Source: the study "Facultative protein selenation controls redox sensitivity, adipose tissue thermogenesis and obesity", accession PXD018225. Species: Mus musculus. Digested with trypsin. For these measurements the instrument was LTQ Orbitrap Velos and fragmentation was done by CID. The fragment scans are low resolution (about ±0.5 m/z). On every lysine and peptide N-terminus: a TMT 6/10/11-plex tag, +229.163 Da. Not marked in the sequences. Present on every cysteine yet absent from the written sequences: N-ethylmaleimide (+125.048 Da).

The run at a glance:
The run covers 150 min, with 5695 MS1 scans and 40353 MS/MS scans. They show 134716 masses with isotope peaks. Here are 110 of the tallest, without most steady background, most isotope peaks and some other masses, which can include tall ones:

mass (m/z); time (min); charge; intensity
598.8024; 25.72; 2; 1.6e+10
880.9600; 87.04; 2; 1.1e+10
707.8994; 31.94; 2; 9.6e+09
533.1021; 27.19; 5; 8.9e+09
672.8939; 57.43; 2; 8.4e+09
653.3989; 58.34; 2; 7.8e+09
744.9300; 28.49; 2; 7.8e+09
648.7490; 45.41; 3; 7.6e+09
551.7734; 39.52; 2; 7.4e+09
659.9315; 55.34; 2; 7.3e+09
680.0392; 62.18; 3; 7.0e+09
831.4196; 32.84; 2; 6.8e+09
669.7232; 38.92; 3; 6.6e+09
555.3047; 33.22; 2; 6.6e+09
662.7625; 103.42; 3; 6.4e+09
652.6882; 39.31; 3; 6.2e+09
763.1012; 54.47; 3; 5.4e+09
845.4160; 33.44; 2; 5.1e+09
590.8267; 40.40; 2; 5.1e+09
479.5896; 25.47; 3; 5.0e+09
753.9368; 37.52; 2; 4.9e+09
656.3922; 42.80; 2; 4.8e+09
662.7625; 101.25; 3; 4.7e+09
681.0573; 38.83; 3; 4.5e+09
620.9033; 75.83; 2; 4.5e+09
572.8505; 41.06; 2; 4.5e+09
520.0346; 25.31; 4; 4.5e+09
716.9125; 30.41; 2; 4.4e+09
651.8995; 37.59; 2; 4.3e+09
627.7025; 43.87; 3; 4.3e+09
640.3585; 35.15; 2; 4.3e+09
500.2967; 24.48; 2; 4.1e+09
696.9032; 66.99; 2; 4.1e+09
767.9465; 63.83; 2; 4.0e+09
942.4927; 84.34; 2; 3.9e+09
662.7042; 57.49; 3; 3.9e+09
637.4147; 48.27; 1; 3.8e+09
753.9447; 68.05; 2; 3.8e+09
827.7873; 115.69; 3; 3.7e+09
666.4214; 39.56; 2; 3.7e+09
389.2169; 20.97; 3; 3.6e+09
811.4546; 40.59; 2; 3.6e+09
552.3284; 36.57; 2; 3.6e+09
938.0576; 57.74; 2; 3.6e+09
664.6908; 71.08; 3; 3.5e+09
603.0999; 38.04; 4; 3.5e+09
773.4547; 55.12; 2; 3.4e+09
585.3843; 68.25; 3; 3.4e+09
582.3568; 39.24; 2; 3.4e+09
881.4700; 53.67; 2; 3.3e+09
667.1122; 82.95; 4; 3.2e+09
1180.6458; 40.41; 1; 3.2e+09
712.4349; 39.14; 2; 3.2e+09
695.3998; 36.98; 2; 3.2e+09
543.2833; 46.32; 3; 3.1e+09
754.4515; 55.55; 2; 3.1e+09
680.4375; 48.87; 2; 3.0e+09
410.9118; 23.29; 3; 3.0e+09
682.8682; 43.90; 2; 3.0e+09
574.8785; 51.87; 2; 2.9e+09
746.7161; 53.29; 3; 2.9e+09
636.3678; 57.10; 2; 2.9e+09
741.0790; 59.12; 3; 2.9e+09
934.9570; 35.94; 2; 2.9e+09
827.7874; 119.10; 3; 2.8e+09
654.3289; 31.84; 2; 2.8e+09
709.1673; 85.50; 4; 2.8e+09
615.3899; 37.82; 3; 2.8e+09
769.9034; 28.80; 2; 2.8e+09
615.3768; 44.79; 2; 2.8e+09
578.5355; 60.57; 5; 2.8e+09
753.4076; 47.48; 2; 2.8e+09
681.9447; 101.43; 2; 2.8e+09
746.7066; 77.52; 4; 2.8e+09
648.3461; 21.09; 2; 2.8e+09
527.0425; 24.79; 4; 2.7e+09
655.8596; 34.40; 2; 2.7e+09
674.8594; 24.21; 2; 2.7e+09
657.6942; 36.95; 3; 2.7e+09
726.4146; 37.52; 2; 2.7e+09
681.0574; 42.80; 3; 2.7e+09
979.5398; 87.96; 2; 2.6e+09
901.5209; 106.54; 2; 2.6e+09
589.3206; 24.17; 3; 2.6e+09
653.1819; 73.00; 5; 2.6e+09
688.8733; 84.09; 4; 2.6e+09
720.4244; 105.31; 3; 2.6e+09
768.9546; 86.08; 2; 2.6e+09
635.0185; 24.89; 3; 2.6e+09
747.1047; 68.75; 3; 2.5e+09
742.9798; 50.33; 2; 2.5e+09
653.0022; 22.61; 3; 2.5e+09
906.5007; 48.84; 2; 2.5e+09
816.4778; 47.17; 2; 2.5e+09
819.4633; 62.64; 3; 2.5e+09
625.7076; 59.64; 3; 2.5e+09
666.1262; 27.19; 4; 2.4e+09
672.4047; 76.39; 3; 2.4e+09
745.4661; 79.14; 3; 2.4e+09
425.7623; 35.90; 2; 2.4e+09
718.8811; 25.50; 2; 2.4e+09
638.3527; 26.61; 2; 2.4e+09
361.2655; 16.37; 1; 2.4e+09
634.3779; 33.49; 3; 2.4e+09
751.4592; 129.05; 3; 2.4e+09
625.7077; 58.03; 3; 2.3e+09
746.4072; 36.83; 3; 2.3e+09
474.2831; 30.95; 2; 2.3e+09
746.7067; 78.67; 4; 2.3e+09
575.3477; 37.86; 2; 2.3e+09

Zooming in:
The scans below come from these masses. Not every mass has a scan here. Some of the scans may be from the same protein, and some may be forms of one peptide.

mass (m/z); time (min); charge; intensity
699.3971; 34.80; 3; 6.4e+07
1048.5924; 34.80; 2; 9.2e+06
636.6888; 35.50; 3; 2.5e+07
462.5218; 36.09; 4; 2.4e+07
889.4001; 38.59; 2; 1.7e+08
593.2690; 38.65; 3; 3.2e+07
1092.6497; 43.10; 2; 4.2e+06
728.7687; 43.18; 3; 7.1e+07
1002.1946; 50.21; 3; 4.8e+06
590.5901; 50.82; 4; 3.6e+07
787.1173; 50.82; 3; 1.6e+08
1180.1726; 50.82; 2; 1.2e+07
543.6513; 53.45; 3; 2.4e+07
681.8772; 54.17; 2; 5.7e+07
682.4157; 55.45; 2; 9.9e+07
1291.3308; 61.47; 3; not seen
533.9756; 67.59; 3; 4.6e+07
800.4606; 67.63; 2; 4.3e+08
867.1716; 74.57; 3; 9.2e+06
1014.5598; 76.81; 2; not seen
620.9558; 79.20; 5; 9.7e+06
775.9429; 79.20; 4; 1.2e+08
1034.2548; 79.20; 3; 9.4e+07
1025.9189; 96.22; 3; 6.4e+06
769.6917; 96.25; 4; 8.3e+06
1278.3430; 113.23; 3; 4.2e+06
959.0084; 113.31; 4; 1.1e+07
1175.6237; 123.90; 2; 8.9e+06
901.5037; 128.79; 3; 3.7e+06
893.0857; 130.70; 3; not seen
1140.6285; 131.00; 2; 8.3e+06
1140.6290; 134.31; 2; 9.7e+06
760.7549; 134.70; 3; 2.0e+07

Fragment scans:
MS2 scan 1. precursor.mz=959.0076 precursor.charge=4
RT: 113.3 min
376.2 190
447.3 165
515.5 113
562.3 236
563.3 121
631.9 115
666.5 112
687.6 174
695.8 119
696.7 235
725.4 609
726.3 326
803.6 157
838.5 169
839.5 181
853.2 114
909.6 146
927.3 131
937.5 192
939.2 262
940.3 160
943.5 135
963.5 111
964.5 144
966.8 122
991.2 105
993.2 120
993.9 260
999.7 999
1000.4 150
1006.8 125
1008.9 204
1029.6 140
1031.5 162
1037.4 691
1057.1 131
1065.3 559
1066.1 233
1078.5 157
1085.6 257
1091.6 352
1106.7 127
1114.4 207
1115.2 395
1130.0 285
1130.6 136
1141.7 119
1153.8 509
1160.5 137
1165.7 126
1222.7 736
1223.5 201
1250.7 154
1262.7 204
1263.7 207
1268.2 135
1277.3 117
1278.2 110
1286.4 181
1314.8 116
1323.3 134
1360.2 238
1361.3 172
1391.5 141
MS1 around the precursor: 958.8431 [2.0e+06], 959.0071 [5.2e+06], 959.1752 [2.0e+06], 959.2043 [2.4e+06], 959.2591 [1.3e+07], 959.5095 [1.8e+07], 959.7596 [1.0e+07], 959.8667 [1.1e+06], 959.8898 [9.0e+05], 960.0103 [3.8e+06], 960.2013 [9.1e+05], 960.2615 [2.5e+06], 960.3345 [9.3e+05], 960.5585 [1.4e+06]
Call: IEFETNPENSPADQTLIVQSQPVEVIYDAK
Estimated probability: 0.90
Alternative assignments: none close
Source protein: Intermembrane lipid transfer protein VPS13C (Vps13c, Q8BX70)
Labelled peaks:
376.2: y_1
447.3: y_2
562.3: y_3
631.9: y_9 2+
695.8: y_10 2+ or b_10 2+
725.4: y_4
726.3: y_4 M+1
803.6: y_12 2+
838.5: y_5
853.2: y_13 2+
909.6: y_14 2+
937.5: y_6
963.5: b_6
999.7: b_16-H2O 2+
1065.3: b_17 2+
1165.7: y_8
1262.7: y_9
1277.3: b_21-H2O 2+
1286.4: b_21 2+

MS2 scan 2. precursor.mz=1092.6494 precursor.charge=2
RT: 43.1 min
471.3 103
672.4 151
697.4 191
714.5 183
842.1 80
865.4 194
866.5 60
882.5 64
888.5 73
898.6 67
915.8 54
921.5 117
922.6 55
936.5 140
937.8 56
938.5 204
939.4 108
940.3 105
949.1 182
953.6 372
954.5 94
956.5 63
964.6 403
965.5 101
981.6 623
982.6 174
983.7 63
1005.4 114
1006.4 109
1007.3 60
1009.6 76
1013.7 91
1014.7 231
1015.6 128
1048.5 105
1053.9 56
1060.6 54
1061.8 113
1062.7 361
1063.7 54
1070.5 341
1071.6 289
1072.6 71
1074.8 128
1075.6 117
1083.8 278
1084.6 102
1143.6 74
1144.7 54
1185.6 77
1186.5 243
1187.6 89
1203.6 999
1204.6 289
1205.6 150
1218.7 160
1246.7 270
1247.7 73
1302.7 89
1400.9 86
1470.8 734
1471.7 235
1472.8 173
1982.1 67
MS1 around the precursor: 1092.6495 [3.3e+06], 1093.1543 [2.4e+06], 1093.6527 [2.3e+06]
Call: LQSRPAVPPAPGPGQLTLR
Estimated probability: 0.99
Alternative assignments: none close
Source protein: Synaptic vesicle membrane protein VAT-1 homolog (Vat1, Q62465)
Labelled peaks:
471.3: b_2
672.4: b_11 2+
697.4: b_4-NH3
714.5: b_4
842.1: b_15 2+
865.4: b_6-NH3
866.5: b_6-NH3 M+1
882.5: b_6
898.6: b_16 2+
921.5: y_18 2+ or y_9-NH3
938.5: y_9
939.4: y_9 M+1
949.1: b_17 2+
953.6: a_7
964.6: b_7-NH3
965.5: b_7-NH3 M+1
981.6: b_7
982.6: b_7 M+1
1009.6: y_10
1060.6: b_8-H2O
1083.8: precursor-H2O 2+
1185.6: y_12-H2O
1186.5: y_12-NH3
1187.6: y_12-NH3 M+1
1203.6: y_12
1204.6: y_12 M+1
1218.7: a_10
1246.7: b_10
1247.7: b_10 M+1
1302.7: y_13
1470.8: y_15
1471.7: y_15 M+1
1982.1: a_18

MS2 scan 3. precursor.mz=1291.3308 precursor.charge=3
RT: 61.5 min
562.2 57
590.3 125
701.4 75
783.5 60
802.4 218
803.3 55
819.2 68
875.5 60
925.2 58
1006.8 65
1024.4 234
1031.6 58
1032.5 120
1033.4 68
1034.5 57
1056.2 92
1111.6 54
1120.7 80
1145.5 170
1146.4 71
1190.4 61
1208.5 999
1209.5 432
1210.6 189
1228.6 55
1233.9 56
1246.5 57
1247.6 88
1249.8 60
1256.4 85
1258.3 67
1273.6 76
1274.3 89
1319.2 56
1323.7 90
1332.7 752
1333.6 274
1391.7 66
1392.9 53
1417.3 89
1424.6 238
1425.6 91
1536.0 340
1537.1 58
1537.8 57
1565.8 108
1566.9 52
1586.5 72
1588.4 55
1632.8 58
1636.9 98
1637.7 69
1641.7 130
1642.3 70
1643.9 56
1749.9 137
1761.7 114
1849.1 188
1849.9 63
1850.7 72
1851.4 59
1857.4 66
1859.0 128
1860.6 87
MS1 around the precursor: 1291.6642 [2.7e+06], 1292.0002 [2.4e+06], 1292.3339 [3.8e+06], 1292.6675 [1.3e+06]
Call: GSSEPDTEIQSGGGTEVYVLAKPSPPEVSGPADR
Estimated probability: 0.99
Alternative assignments: none close
Source protein: Tyrosine-protein phosphatase non-receptor type substrate 1 (Sirpa, P97797)
Labelled peaks:
590.3: b_4
701.4: y_7
783.5: y_13 2+
802.4: b_6
803.3: b_6 M+1
925.2: y_16 2+
1024.4: y_10
1032.5: b_8
1033.4: b_8 M+1
1056.2: y_18 2+
1120.7: y_19 2+
1145.5: b_9
1146.4: b_9 M+1
1208.5: y_12
1209.5: y_12 M+1
1228.6: y_22 2+
1247.6: y_23-H2O 2+
1273.6: b_10
1323.7: b_22-H2O 2+
1332.7: b_22 2+
1424.6: b_24 2+
1536.0: y_28 2+
1565.8: y_13
1566.9: y_13 M+1
1586.5: b_27 2+
1632.8: b_15
1636.9: y_14
1637.7: y_14 M+1
1641.7: y_30 2+
1749.9: y_15
1761.7: b_16
1849.1: y_16

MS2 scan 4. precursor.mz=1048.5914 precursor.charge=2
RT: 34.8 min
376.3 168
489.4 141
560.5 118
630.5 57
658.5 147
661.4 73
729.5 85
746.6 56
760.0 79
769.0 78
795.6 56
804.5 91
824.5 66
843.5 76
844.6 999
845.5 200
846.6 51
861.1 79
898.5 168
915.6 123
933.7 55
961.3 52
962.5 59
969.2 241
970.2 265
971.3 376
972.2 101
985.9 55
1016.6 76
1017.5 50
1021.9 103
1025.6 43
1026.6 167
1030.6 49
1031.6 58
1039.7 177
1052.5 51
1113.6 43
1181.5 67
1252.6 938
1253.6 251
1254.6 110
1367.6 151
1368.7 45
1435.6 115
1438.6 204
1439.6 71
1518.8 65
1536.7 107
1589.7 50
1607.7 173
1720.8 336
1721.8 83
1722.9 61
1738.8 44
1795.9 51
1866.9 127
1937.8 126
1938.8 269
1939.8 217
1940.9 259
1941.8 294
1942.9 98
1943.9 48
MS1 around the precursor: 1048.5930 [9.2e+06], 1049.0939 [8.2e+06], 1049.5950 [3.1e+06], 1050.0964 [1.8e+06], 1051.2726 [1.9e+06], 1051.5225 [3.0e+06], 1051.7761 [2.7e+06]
Call: AKADAECYTALK
Estimated probability: 0.99
Alternative assignments: none close
Source protein: Erlin-2 (Erlin2, Q8BFZ9)
Labelled peaks:
376.3: y_1
489.4: y_2
560.5: y_3
630.5: a_2
658.5: b_2
661.4: y_4
729.5: b_3
769.0: b_9 2+
804.5: b_10 2+
824.5: y_5
844.6: b_4
845.5: b_4 M+1
861.1: b_11 2+
898.5: b_5-NH3
915.6: b_5
1016.6: a_6
1026.6: b_6-H2O
1039.7: precursor-H2O 2+
1052.5: y_6
1181.5: y_7
1252.6: y_8
1253.6: y_8 M+1
1367.6: y_9
1368.7: y_9 M+1
1435.6: b_8
1438.6: y_10
1439.6: y_10 M+1
1518.8: b_9-H2O
1536.7: b_9
1589.7: b_10-H2O
1607.7: b_10
1720.8: b_11
1721.8: b_11 M+1
1795.9: y_11

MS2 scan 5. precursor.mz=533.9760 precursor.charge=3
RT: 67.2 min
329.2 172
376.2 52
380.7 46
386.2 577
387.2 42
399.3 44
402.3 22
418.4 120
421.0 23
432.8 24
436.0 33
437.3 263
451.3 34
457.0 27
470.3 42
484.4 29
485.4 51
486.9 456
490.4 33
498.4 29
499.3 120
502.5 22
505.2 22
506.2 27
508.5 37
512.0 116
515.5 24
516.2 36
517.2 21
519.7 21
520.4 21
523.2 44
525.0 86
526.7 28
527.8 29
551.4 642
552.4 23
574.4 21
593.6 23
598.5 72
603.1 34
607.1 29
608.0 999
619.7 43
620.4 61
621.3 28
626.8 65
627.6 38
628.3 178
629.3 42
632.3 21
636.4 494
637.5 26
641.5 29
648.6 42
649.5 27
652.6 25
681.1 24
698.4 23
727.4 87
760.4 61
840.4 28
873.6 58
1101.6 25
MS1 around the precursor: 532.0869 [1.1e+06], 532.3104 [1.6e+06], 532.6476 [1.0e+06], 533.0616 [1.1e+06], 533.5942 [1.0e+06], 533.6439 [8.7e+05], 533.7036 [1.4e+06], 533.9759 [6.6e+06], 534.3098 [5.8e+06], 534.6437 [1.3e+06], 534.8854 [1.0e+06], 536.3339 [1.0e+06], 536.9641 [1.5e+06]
Call: SPAFQLVELGPGR
Estimated probability: 0.99
Alternative assignments: none close
Source protein: Protein arginine methyltransferase NDUFAF7, mitochondrial (Ndufaf7, Q9CWG8)
Labelled peaks:
329.2: y_3
386.2: y_4
387.2: y_4 M+1
421.0: y_8 2+
437.3: b_6 2+
485.4: b_3
486.9: b_7 2+
499.3: y_5
551.4: b_8 2+
608.0: b_9 2+
628.3: y_6
629.3: y_6 M+1
632.3: b_4
636.4: b_10 2+
727.4: y_7
760.4: b_5
840.4: y_8
873.6: b_6
1101.6: b_8

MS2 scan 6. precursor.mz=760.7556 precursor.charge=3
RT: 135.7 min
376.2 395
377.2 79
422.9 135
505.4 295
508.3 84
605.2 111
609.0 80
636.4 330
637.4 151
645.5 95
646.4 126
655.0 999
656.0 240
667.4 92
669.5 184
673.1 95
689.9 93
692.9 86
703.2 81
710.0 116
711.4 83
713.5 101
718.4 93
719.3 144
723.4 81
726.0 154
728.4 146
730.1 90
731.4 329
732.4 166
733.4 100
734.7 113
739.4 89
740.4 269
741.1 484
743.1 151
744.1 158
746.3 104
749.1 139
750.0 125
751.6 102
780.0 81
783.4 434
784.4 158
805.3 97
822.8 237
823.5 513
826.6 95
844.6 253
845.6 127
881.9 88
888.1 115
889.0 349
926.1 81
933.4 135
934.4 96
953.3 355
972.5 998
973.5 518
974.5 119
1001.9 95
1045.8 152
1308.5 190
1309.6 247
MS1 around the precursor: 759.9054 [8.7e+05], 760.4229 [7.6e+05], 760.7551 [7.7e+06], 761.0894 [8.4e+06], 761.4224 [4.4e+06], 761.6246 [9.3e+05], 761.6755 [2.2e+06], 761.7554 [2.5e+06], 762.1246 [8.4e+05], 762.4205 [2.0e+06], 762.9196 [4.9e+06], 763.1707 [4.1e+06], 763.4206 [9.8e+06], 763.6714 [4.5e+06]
Call: SITTVLQPCSLFMEK
Estimated probability: 0.99
Alternative assignments: none close
Source protein: Intermembrane lipid transfer protein VPS13C (Vps13c, Q8BX70)
Labelled peaks:
376.2: y_1
377.2: y_1 M+1
505.4: y_2
636.4: y_3
637.4: y_3 M+1
655.0: y_8 2+
692.9: b_10 2+
713.5: b_5-H2O
719.3: y_9 2+
731.4: b_5
732.4: b_5 M+1
783.4: y_4
784.4: y_4 M+1
822.8: b_12 2+
826.6: b_6-H2O
844.6: b_6
845.6: b_6 M+1
926.1: y_13 2+
953.3: b_14 2+
972.5: b_7
973.5: b_7 M+1
1308.5: y_8

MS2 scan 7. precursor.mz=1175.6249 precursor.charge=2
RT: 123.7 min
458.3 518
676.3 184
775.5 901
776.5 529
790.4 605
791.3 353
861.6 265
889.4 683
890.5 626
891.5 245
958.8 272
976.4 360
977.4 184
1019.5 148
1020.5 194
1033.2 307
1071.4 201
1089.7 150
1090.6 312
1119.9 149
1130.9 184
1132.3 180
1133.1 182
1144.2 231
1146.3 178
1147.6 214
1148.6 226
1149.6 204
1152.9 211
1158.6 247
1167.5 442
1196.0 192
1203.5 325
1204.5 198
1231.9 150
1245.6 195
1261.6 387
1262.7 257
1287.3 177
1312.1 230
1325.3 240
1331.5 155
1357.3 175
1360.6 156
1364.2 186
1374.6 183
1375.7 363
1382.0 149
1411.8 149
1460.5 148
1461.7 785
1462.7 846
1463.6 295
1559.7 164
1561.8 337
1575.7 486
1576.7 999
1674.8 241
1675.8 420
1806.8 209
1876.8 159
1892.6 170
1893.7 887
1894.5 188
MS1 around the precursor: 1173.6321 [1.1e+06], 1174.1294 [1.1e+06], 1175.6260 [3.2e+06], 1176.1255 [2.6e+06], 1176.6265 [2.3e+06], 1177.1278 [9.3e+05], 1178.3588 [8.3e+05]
Call: LDSMNVSLNQEDLNLLFR
Estimated probability: 0.99
Alternative assignments: none close
Source protein: Intermembrane lipid transfer protein VPS13C (Vps13c, Q8BX70)
Labelled peaks:
458.3: b_2
676.3: b_4
775.5: y_6
776.5: y_6 M+1
790.4: b_5
791.3: b_5 M+1
889.4: b_6
890.5: y_7
891.5: y_7 M+1
976.4: b_7
977.4: b_7 M+1
1019.5: y_8
1071.4: b_8-H2O
1089.7: b_8
1147.6: y_9
1167.5: precursor-NH3 2+
1203.5: b_9
1204.5: b_9 M+1
1261.6: y_10
1262.7: y_10 M+1
1331.5: b_10
1374.6: y_11
1460.5: b_11
1461.7: y_12
1462.7: y_12 M+1
1575.7: b_12
1674.8: y_14

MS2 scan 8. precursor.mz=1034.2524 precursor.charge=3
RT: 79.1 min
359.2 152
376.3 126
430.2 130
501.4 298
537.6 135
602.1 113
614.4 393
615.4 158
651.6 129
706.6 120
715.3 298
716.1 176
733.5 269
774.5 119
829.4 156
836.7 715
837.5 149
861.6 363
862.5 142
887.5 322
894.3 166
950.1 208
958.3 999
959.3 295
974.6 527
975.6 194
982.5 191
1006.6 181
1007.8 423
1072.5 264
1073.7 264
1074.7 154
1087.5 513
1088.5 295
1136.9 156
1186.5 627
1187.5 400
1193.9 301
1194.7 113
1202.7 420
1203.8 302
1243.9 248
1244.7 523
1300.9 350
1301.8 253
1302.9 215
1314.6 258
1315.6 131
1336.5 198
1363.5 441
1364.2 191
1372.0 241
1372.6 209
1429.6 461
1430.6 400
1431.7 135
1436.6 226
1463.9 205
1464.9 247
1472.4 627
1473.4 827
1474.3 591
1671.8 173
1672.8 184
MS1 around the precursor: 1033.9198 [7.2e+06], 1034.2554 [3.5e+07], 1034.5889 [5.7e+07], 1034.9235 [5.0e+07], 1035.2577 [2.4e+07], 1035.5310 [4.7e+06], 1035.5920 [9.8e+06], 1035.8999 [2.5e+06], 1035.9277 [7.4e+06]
Call: EAALTNEEVGADLEQVEVLQKK
Estimated probability: 0.99
Alternative assignments: none close
Source protein: Spectrin alpha chain, non-erythrocytic 1 (Sptan1, P16546)
Labelled peaks:
359.2: b_1 or y_1-NH3
376.3: y_1
430.2: b_2
537.6: y_5 2+
602.1: y_6 2+
614.4: b_4
615.4: b_4 M+1
651.6: y_7 2+
715.3: b_5 or b_12 2+
733.5: y_2
829.4: b_6
836.7: b_14 2+ or y_10 2+
861.6: y_3
862.5: y_3 M+1
894.3: y_11 2+
950.1: b_16 2+
958.3: y_13 2+ or b_7
974.6: y_4
975.6: y_4 M+1
1007.8: y_14 2+
1072.5: y_15 2+
1073.7: y_5
1074.7: y_5 M+1
1087.5: b_8
1088.5: b_8 M+1
1136.9: y_16 2+
1186.5: b_9
1187.5: b_9 M+1
1193.9: y_17 2+
1202.7: y_6
1203.8: y_6 M+1
1244.7: y_18 2+
1300.9: y_19 2+
1301.8: y_7
1302.9: y_7 M+1
1314.6: b_11
1315.6: b_11 M+1
1336.5: y_20 2+
1363.5: b_21 2+
1372.0: y_21 2+
1429.6: b_12
1430.6: b_12 M+1
1671.8: b_14
1672.8: b_14 M+1

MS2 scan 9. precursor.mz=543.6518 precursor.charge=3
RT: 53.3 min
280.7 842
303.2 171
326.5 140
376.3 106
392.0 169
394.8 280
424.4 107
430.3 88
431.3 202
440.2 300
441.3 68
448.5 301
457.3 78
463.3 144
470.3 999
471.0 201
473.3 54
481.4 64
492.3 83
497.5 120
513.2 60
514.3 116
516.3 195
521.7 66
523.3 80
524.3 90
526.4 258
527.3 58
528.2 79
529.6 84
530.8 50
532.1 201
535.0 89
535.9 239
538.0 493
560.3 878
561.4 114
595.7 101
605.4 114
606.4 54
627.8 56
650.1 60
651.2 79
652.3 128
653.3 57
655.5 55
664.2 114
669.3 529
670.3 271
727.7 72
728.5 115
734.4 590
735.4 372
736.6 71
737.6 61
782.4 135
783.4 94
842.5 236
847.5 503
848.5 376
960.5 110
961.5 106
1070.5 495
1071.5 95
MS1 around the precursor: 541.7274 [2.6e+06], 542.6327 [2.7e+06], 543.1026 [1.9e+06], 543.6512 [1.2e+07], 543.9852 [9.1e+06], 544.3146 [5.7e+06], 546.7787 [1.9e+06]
Call: YVLELLQTHQR
Estimated probability: 0.99
Alternative assignments: none close
Source protein: Transmembrane protein 53 (Tmem53, Q9D0Z3)
Labelled peaks:
303.2: y_2
392.0: y_6 2+
424.4: b_5 2+
440.2: y_3
441.3: y_3 M+1
448.5: y_7 2+
492.3: b_2
513.2: y_8 2+
523.3: y_4-H2O
524.3: y_4-NH3
535.9: b_7-H2O 2+
538.0: precursor-H2O 3+
595.7: b_8 2+
605.4: b_3
606.4: b_3 M+1
652.3: y_5-NH3
653.3: y_5-NH3 M+1
664.2: b_9 2+
669.3: y_5
670.3: y_5 M+1
734.4: b_4
782.4: y_6
847.5: b_5
960.5: b_6

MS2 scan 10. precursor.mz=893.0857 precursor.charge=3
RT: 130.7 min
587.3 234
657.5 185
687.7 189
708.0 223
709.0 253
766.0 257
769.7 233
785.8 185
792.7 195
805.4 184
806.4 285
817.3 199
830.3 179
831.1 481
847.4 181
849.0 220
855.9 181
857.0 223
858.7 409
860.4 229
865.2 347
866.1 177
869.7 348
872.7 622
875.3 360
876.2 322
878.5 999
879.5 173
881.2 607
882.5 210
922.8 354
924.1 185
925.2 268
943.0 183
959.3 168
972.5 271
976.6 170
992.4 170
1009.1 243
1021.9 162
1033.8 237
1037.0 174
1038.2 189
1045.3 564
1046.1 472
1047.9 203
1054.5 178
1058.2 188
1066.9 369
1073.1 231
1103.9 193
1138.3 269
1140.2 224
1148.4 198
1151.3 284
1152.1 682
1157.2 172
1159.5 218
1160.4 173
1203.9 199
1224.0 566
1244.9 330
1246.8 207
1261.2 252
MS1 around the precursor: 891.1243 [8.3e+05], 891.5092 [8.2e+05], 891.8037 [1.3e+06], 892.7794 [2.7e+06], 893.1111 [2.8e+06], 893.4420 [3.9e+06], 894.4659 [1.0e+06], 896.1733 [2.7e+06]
Call: unassigned

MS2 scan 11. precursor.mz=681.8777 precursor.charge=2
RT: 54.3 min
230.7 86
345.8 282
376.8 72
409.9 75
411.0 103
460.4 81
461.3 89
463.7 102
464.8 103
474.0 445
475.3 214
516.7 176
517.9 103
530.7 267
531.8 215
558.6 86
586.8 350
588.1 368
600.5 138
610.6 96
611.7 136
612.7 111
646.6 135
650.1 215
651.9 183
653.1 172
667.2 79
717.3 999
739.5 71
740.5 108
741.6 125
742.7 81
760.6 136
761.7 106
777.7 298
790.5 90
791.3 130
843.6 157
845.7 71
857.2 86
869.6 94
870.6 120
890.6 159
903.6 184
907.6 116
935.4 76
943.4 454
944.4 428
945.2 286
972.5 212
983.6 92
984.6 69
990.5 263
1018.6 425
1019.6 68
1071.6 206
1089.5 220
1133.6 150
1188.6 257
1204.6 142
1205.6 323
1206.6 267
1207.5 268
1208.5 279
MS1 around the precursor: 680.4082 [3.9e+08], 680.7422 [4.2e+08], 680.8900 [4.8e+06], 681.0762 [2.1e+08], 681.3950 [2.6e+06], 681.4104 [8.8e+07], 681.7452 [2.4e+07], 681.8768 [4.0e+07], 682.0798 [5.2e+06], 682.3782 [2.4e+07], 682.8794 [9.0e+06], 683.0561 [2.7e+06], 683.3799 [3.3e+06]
Call: DQLMWSVVR
Estimated probability: 0.99
Alternative assignments: none close
Source protein: Intermembrane lipid transfer protein VPS13C (Vps13c, Q8BX70)
Labelled peaks:
230.7: y_4 2+
460.4: y_4
646.6: y_5
717.3: b_4
890.6: y_7
903.6: b_5
972.5: b_6-H2O
990.5: b_6
1018.6: y_8
1019.6: y_8 M+1
1071.6: b_7-H2O
1089.5: b_7
1188.6: b_8

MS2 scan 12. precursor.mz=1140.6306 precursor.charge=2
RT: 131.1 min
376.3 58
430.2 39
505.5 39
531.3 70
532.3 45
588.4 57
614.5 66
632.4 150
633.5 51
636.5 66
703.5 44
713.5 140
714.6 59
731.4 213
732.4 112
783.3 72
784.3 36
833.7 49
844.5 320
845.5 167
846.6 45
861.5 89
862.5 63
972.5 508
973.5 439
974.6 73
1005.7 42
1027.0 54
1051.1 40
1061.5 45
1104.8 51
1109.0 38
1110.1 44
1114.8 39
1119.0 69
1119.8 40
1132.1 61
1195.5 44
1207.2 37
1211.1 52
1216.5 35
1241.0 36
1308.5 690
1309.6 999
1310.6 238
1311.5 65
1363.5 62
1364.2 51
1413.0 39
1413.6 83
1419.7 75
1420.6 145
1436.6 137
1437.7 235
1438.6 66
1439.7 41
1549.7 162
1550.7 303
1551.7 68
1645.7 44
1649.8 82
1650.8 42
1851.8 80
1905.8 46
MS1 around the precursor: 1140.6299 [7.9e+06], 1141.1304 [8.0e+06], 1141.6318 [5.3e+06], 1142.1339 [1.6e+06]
The same neutral mass as scan 6, at another charge, but 5 min earlier. Shared peaks include that scan's b_5, b_6, b_7, y_1, y_3, y_4 and y_8.
Call: SITTVLQPCSLFMEK
Estimated probability: 0.99
Alternative assignments: none close
Source protein: Intermembrane lipid transfer protein VPS13C (Vps13c, Q8BX70)
Labelled peaks:
376.3: y_1
430.2: b_2
531.3: b_3
632.4: b_4
633.5: b_4 M+1
636.5: y_3
703.5: a_5
713.5: b_5-H2O
714.6: b_5-H2O M+1
731.4: b_5
732.4: b_5 M+1
783.3: y_4
784.3: y_4 M+1
844.5: b_6
845.5: b_6 M+1
972.5: b_7
1308.5: y_8
1419.7: y_9-NH3
1436.6: y_9
1549.7: y_10

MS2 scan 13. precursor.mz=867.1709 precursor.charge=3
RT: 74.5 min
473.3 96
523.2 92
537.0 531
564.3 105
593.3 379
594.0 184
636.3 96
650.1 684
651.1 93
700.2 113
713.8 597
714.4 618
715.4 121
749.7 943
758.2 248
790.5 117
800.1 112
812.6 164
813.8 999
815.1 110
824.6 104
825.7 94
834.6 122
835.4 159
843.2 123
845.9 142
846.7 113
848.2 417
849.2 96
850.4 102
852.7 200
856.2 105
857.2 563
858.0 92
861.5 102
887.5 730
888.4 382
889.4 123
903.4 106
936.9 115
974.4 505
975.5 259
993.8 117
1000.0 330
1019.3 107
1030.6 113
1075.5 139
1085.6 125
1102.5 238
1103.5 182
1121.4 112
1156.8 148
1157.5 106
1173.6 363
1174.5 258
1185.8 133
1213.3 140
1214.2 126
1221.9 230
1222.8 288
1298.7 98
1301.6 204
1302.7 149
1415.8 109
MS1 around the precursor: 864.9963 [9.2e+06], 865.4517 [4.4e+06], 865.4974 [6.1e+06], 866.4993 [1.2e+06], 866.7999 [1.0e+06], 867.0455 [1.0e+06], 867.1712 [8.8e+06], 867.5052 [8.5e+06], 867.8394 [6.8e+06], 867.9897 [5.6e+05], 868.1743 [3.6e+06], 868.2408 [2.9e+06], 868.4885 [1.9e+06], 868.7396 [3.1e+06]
Call: EIKNELLQAQSPPELYLR
Estimated probability: 0.99
Alternative assignments: none close
Source protein: BAG family molecular chaperone regulator 5 (Bag5, Q8CI32)
Labelled peaks:
537.0: b_5 2+
564.3: y_4
593.3: b_6 2+
650.1: b_7 2+
714.4: b_8 2+
749.7: b_9 2+
790.5: y_6
813.8: b_10 2+
848.2: b_11-H2O 2+
857.2: b_11 2+
887.5: y_7
888.4: y_7 M+1
974.4: y_8
975.5: y_8 M+1
1075.5: b_15 2+
1102.5: y_9
1103.5: y_9 M+1
1121.4: y_17 2+
1156.8: b_16 2+
1173.6: y_10
1174.5: y_10 M+1
1185.8: b_6
1213.3: b_17 2+
1298.7: b_7
1301.6: y_11
1302.7: y_11 M+1

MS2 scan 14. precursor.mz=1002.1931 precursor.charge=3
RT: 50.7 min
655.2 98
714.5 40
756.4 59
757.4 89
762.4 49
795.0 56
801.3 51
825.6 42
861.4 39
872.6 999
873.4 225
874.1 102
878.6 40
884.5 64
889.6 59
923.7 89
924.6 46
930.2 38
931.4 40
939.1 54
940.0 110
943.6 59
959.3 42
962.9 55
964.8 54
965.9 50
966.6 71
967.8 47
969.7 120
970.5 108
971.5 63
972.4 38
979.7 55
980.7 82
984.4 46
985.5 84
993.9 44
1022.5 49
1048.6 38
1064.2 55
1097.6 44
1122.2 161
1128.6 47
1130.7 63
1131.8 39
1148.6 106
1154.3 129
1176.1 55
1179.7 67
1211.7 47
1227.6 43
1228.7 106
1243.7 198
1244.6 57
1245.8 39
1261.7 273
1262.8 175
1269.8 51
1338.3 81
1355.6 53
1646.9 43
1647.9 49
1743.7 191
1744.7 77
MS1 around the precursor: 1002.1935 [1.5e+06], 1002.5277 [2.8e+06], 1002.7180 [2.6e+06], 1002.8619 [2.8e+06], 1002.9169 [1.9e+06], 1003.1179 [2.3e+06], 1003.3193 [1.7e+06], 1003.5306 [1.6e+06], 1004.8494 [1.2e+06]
Call: TPQTVAGYTIPPGHQVCVSPTVNQR
Estimated probability: 0.90
Alternative assignments: none close
Source protein: Lanosterol 14-alpha demethylase (Cyp51a1, Q8K0C4)
Labelled peaks:
714.5: y_6
756.4: b_5
801.3: y_7
825.6: b_14 2+
872.6: y_15 2+
884.5: b_7
889.6: b_15 2+
939.1: b_16 2+
979.7: y_17 2+
1128.6: y_9
1130.7: b_9-H2O
1131.8: b_9-H2O M+1
1148.6: b_9
1227.6: y_10
1243.7: b_10-H2O
1261.7: b_10
1262.8: b_10 M+1
1355.6: y_11
1646.9: y_14
1647.9: y_14 M+1
1743.7: y_15
1744.7: y_15 M+1

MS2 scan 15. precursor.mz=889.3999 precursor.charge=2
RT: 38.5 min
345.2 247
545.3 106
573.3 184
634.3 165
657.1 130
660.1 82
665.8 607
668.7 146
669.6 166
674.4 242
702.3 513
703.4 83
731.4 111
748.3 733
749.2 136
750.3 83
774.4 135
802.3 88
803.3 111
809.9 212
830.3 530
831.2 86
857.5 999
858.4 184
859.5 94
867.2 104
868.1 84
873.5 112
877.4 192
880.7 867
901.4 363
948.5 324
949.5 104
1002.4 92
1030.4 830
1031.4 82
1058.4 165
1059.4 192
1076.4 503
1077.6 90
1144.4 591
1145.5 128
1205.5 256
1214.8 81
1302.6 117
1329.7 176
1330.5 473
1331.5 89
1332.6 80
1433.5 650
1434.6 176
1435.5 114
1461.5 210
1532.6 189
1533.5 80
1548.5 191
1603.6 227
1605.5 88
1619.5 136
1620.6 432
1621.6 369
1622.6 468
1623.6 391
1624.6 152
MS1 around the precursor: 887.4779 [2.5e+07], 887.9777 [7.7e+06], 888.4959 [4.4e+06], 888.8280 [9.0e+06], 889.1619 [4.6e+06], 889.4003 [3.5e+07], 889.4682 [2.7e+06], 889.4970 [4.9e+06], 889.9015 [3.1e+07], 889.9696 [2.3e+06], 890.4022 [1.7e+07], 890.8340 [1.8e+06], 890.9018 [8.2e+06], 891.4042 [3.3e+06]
Call: DCEQAENWMAAR
Estimated probability: 0.99
Alternative assignments: none close
Source protein: Spectrin alpha chain, non-erythrocytic 1 (Sptan1, P16546)
Labelled peaks:
345.2: b_1
545.3: a_2
573.3: b_2
634.3: y_5
674.4: a_3
702.3: b_3
703.4: b_3 M+1
748.3: y_6
749.2: y_6 M+1
802.3: a_4
830.3: b_4
831.2: b_4 M+1
877.4: y_7
880.7: precursor-H2O 2+
901.4: b_5
948.5: y_8
949.5: y_8 M+1
1002.4: a_6
1030.4: b_6
1031.4: b_6 M+1
1076.4: y_9
1077.6: y_9 M+1
1144.4: b_7
1145.5: b_7 M+1
1205.5: y_10
1302.6: a_8
1330.5: b_8
1331.5: b_8 M+1
1433.5: y_11
1434.6: y_11 M+1
1461.5: b_9
1532.6: b_10
1533.5: b_10 M+1
1603.6: b_11

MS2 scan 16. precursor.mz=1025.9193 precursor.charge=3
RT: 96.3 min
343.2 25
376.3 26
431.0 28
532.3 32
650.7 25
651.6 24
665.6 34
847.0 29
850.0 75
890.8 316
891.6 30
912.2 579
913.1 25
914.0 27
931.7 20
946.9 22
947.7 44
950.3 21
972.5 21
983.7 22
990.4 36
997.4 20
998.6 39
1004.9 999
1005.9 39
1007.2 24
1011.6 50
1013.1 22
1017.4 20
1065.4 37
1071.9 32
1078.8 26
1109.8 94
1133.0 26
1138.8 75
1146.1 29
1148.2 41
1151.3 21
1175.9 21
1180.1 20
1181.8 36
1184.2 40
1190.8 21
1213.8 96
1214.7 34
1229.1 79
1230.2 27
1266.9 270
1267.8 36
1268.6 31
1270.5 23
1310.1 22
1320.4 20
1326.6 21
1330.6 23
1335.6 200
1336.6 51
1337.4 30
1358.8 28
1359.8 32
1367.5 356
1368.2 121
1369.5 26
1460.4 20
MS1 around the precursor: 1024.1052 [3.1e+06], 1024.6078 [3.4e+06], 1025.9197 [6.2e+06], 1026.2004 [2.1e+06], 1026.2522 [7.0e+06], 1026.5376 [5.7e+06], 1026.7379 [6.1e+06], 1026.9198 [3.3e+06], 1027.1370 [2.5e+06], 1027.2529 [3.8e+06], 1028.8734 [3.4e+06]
Call: LPPLPVTPGM[+15.9949]EGAGVVVAVGEGVGDRK
Estimated probability: 0.90
Alternative assignments: none close
Source protein: Synaptic vesicle membrane protein VAT-1 homolog (Vat1, Q62465)
Labelled peaks:
343.2: b_1
376.3: y_1
532.3: y_2
850.0: y_16 2+
912.2: y_26 3+
947.7: b_7
972.5: y_7-NH3
1213.8: y_23 2+
1270.5: y_24 2+
1359.8: b_11-H2O
1367.5: y_26 2+

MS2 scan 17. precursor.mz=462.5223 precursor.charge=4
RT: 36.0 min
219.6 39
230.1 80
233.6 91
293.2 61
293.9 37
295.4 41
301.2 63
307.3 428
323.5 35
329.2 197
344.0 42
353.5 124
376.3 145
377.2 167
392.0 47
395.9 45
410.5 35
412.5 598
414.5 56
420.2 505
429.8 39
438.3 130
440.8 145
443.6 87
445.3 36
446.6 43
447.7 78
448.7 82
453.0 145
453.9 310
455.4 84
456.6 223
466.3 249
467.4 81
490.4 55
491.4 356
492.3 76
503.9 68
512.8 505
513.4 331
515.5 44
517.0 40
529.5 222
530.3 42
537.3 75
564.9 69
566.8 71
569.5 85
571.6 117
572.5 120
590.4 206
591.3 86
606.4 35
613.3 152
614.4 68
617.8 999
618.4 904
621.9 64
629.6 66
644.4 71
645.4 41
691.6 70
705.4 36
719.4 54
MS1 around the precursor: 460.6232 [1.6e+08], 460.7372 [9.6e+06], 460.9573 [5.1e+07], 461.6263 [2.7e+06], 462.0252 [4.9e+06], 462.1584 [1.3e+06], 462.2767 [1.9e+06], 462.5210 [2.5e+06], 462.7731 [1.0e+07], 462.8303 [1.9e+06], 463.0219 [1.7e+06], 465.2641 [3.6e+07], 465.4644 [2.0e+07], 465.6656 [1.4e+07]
Call: VHFPIPHAEVDK
Estimated probability: 0.99
Alternative assignments: none close
Source protein: Transforming growth factor beta receptor type 3 (Tgfbr3, O88393)
Labelled peaks:
233.6: b_2 2+
301.2: a_1
307.3: b_3 2+
329.2: b_1
353.5: b_7 3+
376.3: y_1
377.2: b_8 3+
412.5: b_5 2+ or y_9 3+
420.2: b_9 3+
438.3: a_2
455.4: y_6-H2O 2+ or y_10-H2O 3+
466.3: b_2
467.4: b_2 M+1
491.4: y_2
492.3: y_2 M+1
512.8: y_7 2+
529.5: b_7 2+
564.9: b_8 2+
569.5: y_8 2+
590.4: y_3
591.3: y_3 M+1
613.3: b_3
614.4: b_3 M+1
617.8: y_9 2+
719.4: y_4

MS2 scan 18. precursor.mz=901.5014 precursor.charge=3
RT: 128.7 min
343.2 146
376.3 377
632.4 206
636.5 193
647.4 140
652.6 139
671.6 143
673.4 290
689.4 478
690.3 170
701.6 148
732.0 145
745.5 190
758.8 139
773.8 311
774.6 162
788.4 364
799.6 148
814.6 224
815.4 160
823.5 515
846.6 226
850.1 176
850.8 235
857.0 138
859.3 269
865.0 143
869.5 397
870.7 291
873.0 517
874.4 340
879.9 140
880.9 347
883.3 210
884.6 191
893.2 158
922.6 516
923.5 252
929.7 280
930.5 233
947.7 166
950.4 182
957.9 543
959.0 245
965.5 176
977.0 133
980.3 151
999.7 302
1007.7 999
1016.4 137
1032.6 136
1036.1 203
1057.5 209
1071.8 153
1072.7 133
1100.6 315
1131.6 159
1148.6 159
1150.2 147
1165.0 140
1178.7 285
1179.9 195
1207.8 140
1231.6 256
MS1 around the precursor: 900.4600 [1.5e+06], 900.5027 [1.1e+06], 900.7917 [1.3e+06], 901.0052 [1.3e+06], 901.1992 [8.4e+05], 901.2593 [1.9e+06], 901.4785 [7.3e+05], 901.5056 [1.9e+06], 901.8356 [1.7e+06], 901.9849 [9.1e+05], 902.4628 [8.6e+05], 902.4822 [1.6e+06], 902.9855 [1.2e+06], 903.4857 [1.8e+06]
Call: LPPLPVTPGMEGAGVVVAVGEGVGDR
Estimated probability: 0.90
Alternative assignments: none close
Source protein: Synaptic vesicle membrane protein VAT-1 homolog (Vat1, Q62465)
Labelled peaks:
343.2: b_1
632.4: y_6
671.6: y_15 2+
689.4: y_7
690.3: y_7 M+1
745.5: b_13 2+
773.8: b_14 2+
788.4: y_8
814.6: b_15-H2O 2+
823.5: b_15 2+
846.6: b_6
873.0: b_16 2+
922.6: b_17 2+
947.7: b_7
957.9: b_18 2+
1007.7: b_19 2+
1036.1: b_20 2+
1057.5: y_11
1100.6: b_21 2+
1178.7: b_23 2+

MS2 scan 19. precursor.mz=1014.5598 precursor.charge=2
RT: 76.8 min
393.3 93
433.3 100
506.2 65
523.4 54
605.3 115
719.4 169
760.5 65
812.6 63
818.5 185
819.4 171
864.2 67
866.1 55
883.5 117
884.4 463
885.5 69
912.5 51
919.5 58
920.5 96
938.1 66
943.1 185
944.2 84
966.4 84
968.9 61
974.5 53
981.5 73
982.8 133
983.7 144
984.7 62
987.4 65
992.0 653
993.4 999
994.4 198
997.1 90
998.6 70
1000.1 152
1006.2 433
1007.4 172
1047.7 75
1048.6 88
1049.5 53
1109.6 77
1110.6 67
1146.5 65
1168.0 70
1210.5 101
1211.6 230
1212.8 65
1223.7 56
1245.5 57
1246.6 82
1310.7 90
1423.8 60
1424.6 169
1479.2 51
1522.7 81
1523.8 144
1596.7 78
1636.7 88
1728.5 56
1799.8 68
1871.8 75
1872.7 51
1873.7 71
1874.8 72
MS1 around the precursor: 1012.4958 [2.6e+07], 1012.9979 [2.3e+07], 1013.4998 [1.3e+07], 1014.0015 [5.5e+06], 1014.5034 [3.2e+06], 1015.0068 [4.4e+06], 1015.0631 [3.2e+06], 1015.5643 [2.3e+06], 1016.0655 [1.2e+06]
Call: unknown

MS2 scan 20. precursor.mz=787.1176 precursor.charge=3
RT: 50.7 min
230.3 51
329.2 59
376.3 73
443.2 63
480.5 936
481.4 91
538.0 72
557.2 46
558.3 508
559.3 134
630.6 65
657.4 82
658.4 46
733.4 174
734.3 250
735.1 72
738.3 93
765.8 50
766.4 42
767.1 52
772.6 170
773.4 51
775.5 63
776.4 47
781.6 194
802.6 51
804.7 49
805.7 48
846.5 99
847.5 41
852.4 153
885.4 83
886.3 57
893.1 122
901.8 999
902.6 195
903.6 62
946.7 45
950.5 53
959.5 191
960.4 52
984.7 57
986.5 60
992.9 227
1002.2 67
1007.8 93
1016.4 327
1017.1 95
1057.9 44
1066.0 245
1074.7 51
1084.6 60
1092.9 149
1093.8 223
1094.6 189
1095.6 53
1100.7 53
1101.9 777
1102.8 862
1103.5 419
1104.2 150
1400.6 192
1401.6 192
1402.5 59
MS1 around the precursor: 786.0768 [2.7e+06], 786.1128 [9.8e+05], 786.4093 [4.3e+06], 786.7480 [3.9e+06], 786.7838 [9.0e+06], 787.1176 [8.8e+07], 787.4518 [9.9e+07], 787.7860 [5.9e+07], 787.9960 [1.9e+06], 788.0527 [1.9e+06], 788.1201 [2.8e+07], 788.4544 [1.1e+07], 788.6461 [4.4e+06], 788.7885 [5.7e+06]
Call: VNDVCTNGQDLIKK
Estimated probability: 0.99
Alternative assignments: none close
Source protein: Spectrin alpha chain, non-erythrocytic 1 (Sptan1, P16546)
Labelled peaks:
329.2: b_1
376.3: y_1
443.2: b_2
480.5: y_4 2+
538.0: y_5 2+
558.3: b_3
559.3: b_3 M+1
630.6: y_7 2+
657.4: b_4
658.4: b_4 M+1
733.4: y_2
738.3: y_9 2+
846.5: y_3
847.5: y_3 M+1
852.4: y_10 2+
885.4: b_5
886.3: b_5 M+1
901.8: y_11 2+
959.5: y_4 or y_12 2+
986.5: b_6
992.9: b_13 2+
1016.4: y_13 2+
1074.7: y_5
1400.6: b_10
1401.6: b_10 M+1

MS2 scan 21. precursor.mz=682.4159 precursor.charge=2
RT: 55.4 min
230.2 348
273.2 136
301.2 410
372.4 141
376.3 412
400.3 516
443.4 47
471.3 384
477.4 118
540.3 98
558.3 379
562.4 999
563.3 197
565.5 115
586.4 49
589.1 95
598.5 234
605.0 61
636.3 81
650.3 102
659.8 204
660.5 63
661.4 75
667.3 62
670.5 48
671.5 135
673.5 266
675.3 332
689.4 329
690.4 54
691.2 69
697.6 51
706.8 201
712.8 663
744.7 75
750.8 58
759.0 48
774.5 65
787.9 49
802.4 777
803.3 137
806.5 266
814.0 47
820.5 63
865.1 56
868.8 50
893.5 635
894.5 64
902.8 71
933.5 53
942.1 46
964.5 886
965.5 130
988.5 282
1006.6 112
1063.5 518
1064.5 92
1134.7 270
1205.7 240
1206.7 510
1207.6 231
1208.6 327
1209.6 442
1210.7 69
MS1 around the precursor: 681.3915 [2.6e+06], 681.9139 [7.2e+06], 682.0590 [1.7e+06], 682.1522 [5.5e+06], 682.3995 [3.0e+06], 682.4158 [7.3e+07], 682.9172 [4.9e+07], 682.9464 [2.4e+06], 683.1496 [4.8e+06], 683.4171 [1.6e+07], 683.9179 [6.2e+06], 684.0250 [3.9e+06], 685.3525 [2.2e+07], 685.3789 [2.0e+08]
Call: AVASMIWK
Estimated probability: 0.99
Alternative assignments: none close
Source protein: Mitochondrial intermediate peptidase (Mipep, A6H611)
Labelled peaks:
273.2: a_1
301.2: b_1
372.4: a_2
376.3: y_1
400.3: b_2
443.4: a_3
471.3: b_3
540.3: b_4-H2O
558.3: b_4
562.4: y_2
563.3: y_2 M+1
661.4: a_5
673.5: precursor-H2O 2+
675.3: y_3
689.4: b_5
690.4: b_5 M+1
774.5: a_6
802.4: b_6
803.3: b_6 M+1
806.5: y_4
893.5: y_5
894.5: y_5 M+1
964.5: y_6
965.5: y_6 M+1
988.5: b_7
1063.5: y_7
1064.5: y_7 M+1

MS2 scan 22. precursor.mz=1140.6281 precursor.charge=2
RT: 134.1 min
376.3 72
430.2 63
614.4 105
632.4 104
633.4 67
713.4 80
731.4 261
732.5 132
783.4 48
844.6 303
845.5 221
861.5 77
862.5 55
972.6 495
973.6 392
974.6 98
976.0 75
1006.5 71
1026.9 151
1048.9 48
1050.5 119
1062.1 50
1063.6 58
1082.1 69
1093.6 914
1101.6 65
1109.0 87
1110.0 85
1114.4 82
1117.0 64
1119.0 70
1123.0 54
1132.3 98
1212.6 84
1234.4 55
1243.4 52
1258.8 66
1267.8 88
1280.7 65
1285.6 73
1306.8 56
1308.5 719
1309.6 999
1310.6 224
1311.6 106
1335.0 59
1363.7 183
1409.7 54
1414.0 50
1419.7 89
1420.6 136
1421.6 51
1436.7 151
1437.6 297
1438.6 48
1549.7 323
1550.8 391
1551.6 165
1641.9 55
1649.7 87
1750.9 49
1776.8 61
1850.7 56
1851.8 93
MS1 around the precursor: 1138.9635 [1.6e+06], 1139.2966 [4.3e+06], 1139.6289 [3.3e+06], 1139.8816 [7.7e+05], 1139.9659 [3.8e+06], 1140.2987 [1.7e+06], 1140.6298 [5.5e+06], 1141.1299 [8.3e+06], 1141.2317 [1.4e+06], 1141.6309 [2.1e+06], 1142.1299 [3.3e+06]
The same neutral mass as scan 6, at another charge, but 2 min earlier. The peaks in common include that scan's b_5, b_6, b_7, y_1, y_4 and y_8.
Call: SITTVLQPCSLFMEK
Estimated probability: 0.99
Alternative assignments: none close
Source protein: Intermembrane lipid transfer protein VPS13C (Vps13c, Q8BX70)
Labelled peaks:
376.3: y_1
430.2: b_2
614.4: b_4-H2O
632.4: b_4
713.4: b_5-H2O
731.4: b_5
732.5: b_5 M+1
783.4: y_4
844.6: b_6
972.6: b_7
973.6: b_7 M+1
1280.7: b_9-NH3
1308.5: y_8
1419.7: y_9-NH3
1436.7: y_9
1549.7: y_10

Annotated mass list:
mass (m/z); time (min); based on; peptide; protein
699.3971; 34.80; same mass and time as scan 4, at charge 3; AKADAECYTALK; Erlin2
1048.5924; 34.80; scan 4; AKADAECYTALK; Erlin2
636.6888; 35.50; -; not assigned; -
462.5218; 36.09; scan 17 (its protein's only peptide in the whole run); VHFPIPHAEVDK; Tgfbr3 (rests on one peptide)
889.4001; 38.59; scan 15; DCEQAENWMAAR; Sptan1
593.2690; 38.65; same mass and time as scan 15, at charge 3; DCEQAENWMAAR; Sptan1
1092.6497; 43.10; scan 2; LQSRPAVPPAPGPGQLTLR; Vat1
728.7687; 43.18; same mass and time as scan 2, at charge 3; LQSRPAVPPAPGPGQLTLR; Vat1
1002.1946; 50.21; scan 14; TPQTVAGYTIPPGHQVCVSPTVNQR; Cyp51a1
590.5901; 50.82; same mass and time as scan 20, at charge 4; VNDVCTNGQDLIKK; Sptan1
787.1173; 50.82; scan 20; VNDVCTNGQDLIKK; Sptan1
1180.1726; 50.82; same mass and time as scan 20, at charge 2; VNDVCTNGQDLIKK; Sptan1
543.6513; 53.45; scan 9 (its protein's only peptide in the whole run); YVLELLQTHQR; Tmem53 (rests on one peptide)
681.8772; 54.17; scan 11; DQLMWSVVR; Vps13c
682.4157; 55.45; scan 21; AVASMIWK; Mipep
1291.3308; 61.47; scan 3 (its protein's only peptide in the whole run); GSSEPDTEIQSGGGTEVYVLAKPSPPEVSGPADR; Sirpa (rests on one peptide)
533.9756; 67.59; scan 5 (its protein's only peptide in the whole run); SPAFQLVELGPGR; Ndufaf7 (rests on one peptide)
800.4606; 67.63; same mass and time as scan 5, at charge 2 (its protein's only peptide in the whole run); SPAFQLVELGPGR; Ndufaf7 (rests on one peptide)
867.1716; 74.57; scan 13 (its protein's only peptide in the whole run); EIKNELLQAQSPPELYLR; Bag5 (rests on one peptide)
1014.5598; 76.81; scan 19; not assigned; -
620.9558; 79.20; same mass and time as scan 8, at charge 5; EAALTNEEVGADLEQVEVLQKK; Sptan1
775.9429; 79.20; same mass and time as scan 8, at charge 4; EAALTNEEVGADLEQVEVLQKK; Sptan1
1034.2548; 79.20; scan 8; EAALTNEEVGADLEQVEVLQKK; Sptan1
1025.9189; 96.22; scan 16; LPPLPVTPGM[+15.9949]EGAGVVVAVGEGVGDRK; Vat1
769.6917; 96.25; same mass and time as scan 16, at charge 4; LPPLPVTPGM[+15.9949]EGAGVVVAVGEGVGDRK; Vat1
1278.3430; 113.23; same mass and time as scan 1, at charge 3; IEFETNPENSPADQTLIVQSQPVEVIYDAK; Vps13c
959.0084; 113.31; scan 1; IEFETNPENSPADQTLIVQSQPVEVIYDAK; Vps13c
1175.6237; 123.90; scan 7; LDSMNVSLNQEDLNLLFR; Vps13c
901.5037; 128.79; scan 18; LPPLPVTPGMEGAGVVVAVGEGVGDR; Vat1
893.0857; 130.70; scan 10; not assigned; -
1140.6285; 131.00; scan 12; SITTVLQPCSLFMEK; Vps13c
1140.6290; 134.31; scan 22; SITTVLQPCSLFMEK; Vps13c
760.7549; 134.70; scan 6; SITTVLQPCSLFMEK; Vps13c

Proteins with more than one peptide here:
- Scans 1, 6, 7, 11, 12 and 22: 4 peptides of Intermembrane lipid transfer protein VPS13C (Vps13c, Q8BX70). These scans cover residues 609-638, 1346-1363, 2164-2178 and 3390-3398 of its 3748 residues.
- Scans 2, 16 and 18: 3 peptides of Synaptic vesicle membrane protein VAT-1 homolog (Vat1, Q62465). These scans cover residues 77-95 and 116-142 of its 406 residues.
- Scans 8, 15 and 20: 3 peptides of Spectrin alpha chain, non-erythrocytic 1 (Sptan1, P16546). These scans cover residues 1111-1132, 1453-1464 and 1926-1939 of its 2472 residues.